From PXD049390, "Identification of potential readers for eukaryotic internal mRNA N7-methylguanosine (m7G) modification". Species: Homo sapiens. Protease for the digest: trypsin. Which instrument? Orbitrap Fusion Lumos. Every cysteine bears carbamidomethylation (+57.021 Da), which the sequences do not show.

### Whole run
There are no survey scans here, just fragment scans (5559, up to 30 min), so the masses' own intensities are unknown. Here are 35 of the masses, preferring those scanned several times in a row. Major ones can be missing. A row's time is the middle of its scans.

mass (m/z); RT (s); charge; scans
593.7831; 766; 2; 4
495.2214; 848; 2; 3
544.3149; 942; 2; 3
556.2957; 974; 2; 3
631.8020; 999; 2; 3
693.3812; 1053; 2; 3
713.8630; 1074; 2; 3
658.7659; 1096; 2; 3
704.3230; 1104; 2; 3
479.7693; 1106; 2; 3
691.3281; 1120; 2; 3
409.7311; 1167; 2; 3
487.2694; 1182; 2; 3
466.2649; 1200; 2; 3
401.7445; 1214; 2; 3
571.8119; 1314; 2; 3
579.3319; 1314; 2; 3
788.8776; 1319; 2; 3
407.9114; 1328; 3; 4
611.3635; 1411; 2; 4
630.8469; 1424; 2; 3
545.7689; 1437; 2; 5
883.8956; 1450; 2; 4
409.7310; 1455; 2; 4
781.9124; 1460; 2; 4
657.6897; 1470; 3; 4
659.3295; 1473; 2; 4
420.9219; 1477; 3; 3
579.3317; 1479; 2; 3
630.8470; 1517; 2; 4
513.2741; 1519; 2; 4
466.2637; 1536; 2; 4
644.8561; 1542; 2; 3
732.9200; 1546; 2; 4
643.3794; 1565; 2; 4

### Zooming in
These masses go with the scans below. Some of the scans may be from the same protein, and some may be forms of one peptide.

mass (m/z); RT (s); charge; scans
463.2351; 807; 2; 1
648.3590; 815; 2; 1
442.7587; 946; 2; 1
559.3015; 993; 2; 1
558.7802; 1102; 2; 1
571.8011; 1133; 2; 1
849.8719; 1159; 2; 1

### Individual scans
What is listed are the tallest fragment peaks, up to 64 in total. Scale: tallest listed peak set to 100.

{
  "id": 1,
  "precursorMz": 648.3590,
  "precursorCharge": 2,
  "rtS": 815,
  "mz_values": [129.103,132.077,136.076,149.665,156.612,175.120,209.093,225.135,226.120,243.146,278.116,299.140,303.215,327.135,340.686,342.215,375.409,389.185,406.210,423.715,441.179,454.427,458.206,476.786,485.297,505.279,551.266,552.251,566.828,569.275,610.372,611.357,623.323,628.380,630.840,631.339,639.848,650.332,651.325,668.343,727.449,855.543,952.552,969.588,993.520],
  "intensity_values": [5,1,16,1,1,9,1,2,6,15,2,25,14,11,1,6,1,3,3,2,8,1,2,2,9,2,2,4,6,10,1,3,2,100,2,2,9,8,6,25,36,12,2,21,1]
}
Peak annotations: y1 +R 175.120 | y2 +K 303.215 | y5 +PVE 628.380 | y6 +V 727.449 | y7 +K 855.543 | y8 +N 969.588 | y8 2+ 485.297 | y9 2+ +Y 566.828 | b2 +YY 327.135 | b3 +N 441.179 | b4 +K 569.275 | b5 +V 668.343 | y5-H2O 610.372 | y5-NH3 611.357 | y8-NH3 2+ 476.786 | b4-H2O 551.266 | b4-NH3 552.251 | b5-H2O 650.332 | a2 299.140 | precursor-NH3 2+ 639.848 | int NK 243.146 | int YN 278.116 | int NKV 342.215 | int YNK 406.210 | int YNKV 505.279 | Y immonium 136.076
Likeliest peptide: YYNKVPVEKR - 99%
Protein: DNA topoisomerase 1 (TOP1, P11387)

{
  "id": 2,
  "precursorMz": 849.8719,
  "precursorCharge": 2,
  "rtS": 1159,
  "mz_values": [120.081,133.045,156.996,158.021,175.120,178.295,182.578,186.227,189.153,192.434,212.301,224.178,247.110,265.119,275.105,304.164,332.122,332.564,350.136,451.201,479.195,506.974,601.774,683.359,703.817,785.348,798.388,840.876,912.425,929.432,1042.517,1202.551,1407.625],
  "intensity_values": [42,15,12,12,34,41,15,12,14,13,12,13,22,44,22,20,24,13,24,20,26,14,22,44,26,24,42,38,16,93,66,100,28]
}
Peak annotations: y1 +R 175.120 | y2 +E 304.164 | y5 +NHK 683.359 | y6 +D 798.388 | y7 +M 929.432 | y8 +I 1042.517 | y9 +C 1202.551 | y9 2+ 601.774 | y11 2+ +GF 703.817 | y12 2+ +Y 785.348 | b3 +EYG 350.136 | b2-H2O 275.105 | b3-H2O 332.122 | b4-H2O 479.195 | a2 265.119 | precursor-H2O 2+ 840.876 | F immonium 120.081 | C(cam) immonium 133.045
Likeliest peptide: EYGFCIMDNHKER - 99%
Protein: DNA topoisomerase 1 (TOP1, P11387)

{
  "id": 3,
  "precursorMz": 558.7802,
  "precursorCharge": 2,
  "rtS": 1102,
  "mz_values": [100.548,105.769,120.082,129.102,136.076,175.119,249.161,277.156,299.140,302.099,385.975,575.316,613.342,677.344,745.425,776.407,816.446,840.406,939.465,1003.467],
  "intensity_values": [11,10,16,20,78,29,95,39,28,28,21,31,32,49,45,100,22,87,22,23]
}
Peak annotations: y1 +R 175.119 | y6 677.344 | y7 +Y 840.406 | y8 +Y 1003.467 | b2 +IY 277.156 | y6-CH4SO 613.342 | y7-CH4SO 776.407 | y8-CH4SO 939.465 | a2 249.161 | Y immonium 136.076
Likeliest peptide: IYYGM[+15.9949]NALR - 99%
Protein: Transcription termination factor 1 (TTF1, Q15361)

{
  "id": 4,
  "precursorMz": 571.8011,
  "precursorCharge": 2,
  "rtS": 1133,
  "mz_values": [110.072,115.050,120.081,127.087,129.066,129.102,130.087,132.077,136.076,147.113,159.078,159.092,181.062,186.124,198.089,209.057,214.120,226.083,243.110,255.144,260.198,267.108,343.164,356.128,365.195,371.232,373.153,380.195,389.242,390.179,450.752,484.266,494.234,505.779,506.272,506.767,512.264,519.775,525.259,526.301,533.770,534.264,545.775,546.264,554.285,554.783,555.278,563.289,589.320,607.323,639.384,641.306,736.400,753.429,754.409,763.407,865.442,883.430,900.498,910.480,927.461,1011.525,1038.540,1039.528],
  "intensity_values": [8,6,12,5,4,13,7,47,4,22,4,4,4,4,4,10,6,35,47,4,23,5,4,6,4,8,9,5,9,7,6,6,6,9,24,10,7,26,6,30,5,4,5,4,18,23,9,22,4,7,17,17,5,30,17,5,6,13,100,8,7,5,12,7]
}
Peak annotations: y1 +K 147.113 | y2 +L 260.198 | y3 +E 389.242 | y4 +H 526.301 | y5 +L 639.384 | y6 +N 753.429 | y7 +F 900.498 | y7 2+ 450.752 | b2 +NQ 243.110 | b3 +F 390.179 | y1-H2O 129.102 | y1-NH3 130.087 | y3-H2O 371.232 | y4-NH3 2+ 255.144 | y6-NH3 736.400 | y8-NH3 1011.525 | y8-H2O 2+ 505.779 | y8-NH3 2+ 506.272 | b2-NH3 226.083 | b3-NH3 373.153 | precursor-NH3 2+ 563.289 | int HE 267.108 | int NLH 365.195 | int LHE 380.195 | int NLHE 494.234 | int FNLH 512.264 | H immonium 110.072 | F immonium 120.081
Likeliest peptide: NQFNLHELK - 99%
Protein: Glypican-3 (GPC3, P51654)

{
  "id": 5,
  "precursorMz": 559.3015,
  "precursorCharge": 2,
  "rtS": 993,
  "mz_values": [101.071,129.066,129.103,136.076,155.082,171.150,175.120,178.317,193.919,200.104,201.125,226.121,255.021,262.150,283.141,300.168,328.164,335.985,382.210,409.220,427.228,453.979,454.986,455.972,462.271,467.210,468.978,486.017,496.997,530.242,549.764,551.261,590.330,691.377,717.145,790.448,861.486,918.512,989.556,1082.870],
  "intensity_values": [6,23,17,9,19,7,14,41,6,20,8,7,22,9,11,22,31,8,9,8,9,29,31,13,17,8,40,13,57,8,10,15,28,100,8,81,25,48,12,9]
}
Peak annotations: y1 +R 175.120 | y2 +S 262.150 | y4 +SL 462.271 | y5 +Q 590.330 | y6 +T 691.377 | y7 +V 790.448 | y8 +A 861.486 | y9 +G 918.512 | y10 +A 989.556 | b2 +GA 129.066 | b3 +A 200.104 | b5 +GA 328.164 | b6 +V 427.228 | b6-H2O 409.220 | a2 101.071 | a5 300.168 | int VT 201.125
Likeliest peptide: GAAGAVTQSLSR - 99%
Protein: Transcription initiation factor TFIID subunit 4 (TAF4, O00268)

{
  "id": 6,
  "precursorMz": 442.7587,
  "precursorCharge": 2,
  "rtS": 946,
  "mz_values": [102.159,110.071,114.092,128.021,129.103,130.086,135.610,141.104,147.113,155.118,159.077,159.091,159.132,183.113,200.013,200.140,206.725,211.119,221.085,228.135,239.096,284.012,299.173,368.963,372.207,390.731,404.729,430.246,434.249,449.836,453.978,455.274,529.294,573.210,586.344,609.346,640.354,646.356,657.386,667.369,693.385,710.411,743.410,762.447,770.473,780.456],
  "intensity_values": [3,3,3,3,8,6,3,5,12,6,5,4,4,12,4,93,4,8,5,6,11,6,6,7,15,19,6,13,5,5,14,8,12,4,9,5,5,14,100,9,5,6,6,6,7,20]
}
Peak annotations: y1 +K 147.113 | y3 +PW 430.246 | y4 +R 586.344 | y5 +A 657.386 | y6 +I 770.473 | b2 +NI 228.135 | b3 +A 299.173 | b4 +R 455.274 | y1-H2O 129.103 | y1-NH3 130.086 | y5-NH3 640.354 | a2 200.140 | precursor-NH3 2+ 434.249 | W immonium 159.091
Likeliest peptide: NIARPWK - 98%
Protein: Transcription termination factor 1 (TTF1, Q15361)

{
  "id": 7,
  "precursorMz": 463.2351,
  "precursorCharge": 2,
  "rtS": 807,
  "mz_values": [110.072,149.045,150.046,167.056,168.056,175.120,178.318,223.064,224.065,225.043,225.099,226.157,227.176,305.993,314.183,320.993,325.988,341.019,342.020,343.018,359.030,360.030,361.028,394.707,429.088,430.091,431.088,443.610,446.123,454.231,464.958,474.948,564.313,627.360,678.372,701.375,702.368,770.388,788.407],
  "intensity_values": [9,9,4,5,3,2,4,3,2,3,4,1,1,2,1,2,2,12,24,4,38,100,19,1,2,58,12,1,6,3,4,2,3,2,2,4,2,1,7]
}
Peak annotations: y1 +R 175.120 | y4 +EIF 564.313 | y5 +H 701.375 | y6 +S 788.407 | y6 2+ 394.707 | b2 +HS 225.099 | precursor-H2O 2+ 454.231 | H immonium 110.072
Likeliest peptide: HSHEIFR - 90%
Protein: Transcription termination factor 1 (TTF1, Q15361)

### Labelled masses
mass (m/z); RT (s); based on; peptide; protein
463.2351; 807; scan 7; HSHEIFR; TTF1
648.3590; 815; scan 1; YYNKVPVEKR; TOP1
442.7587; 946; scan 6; NIARPWK; TTF1
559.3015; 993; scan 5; GAAGAVTQSLSR; TAF4
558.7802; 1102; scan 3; IYYGM[+15.9949]NALR; TTF1
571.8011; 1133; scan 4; NQFNLHELK; GPC3
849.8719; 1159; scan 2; EYGFCIMDNHKER; TOP1

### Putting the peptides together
- Scans 1 and 2: 2 peptides of DNA topoisomerase 1 (TOP1, P11387). These scans cover residues 337-349 and 537-546 of its 765 residues.
- Scans 3, 6 and 7: 3 peptides of Transcription termination factor 1 (TTF1, Q15361). These scans cover residues 32-38, 595-601 and 755-763 of its 905 residues.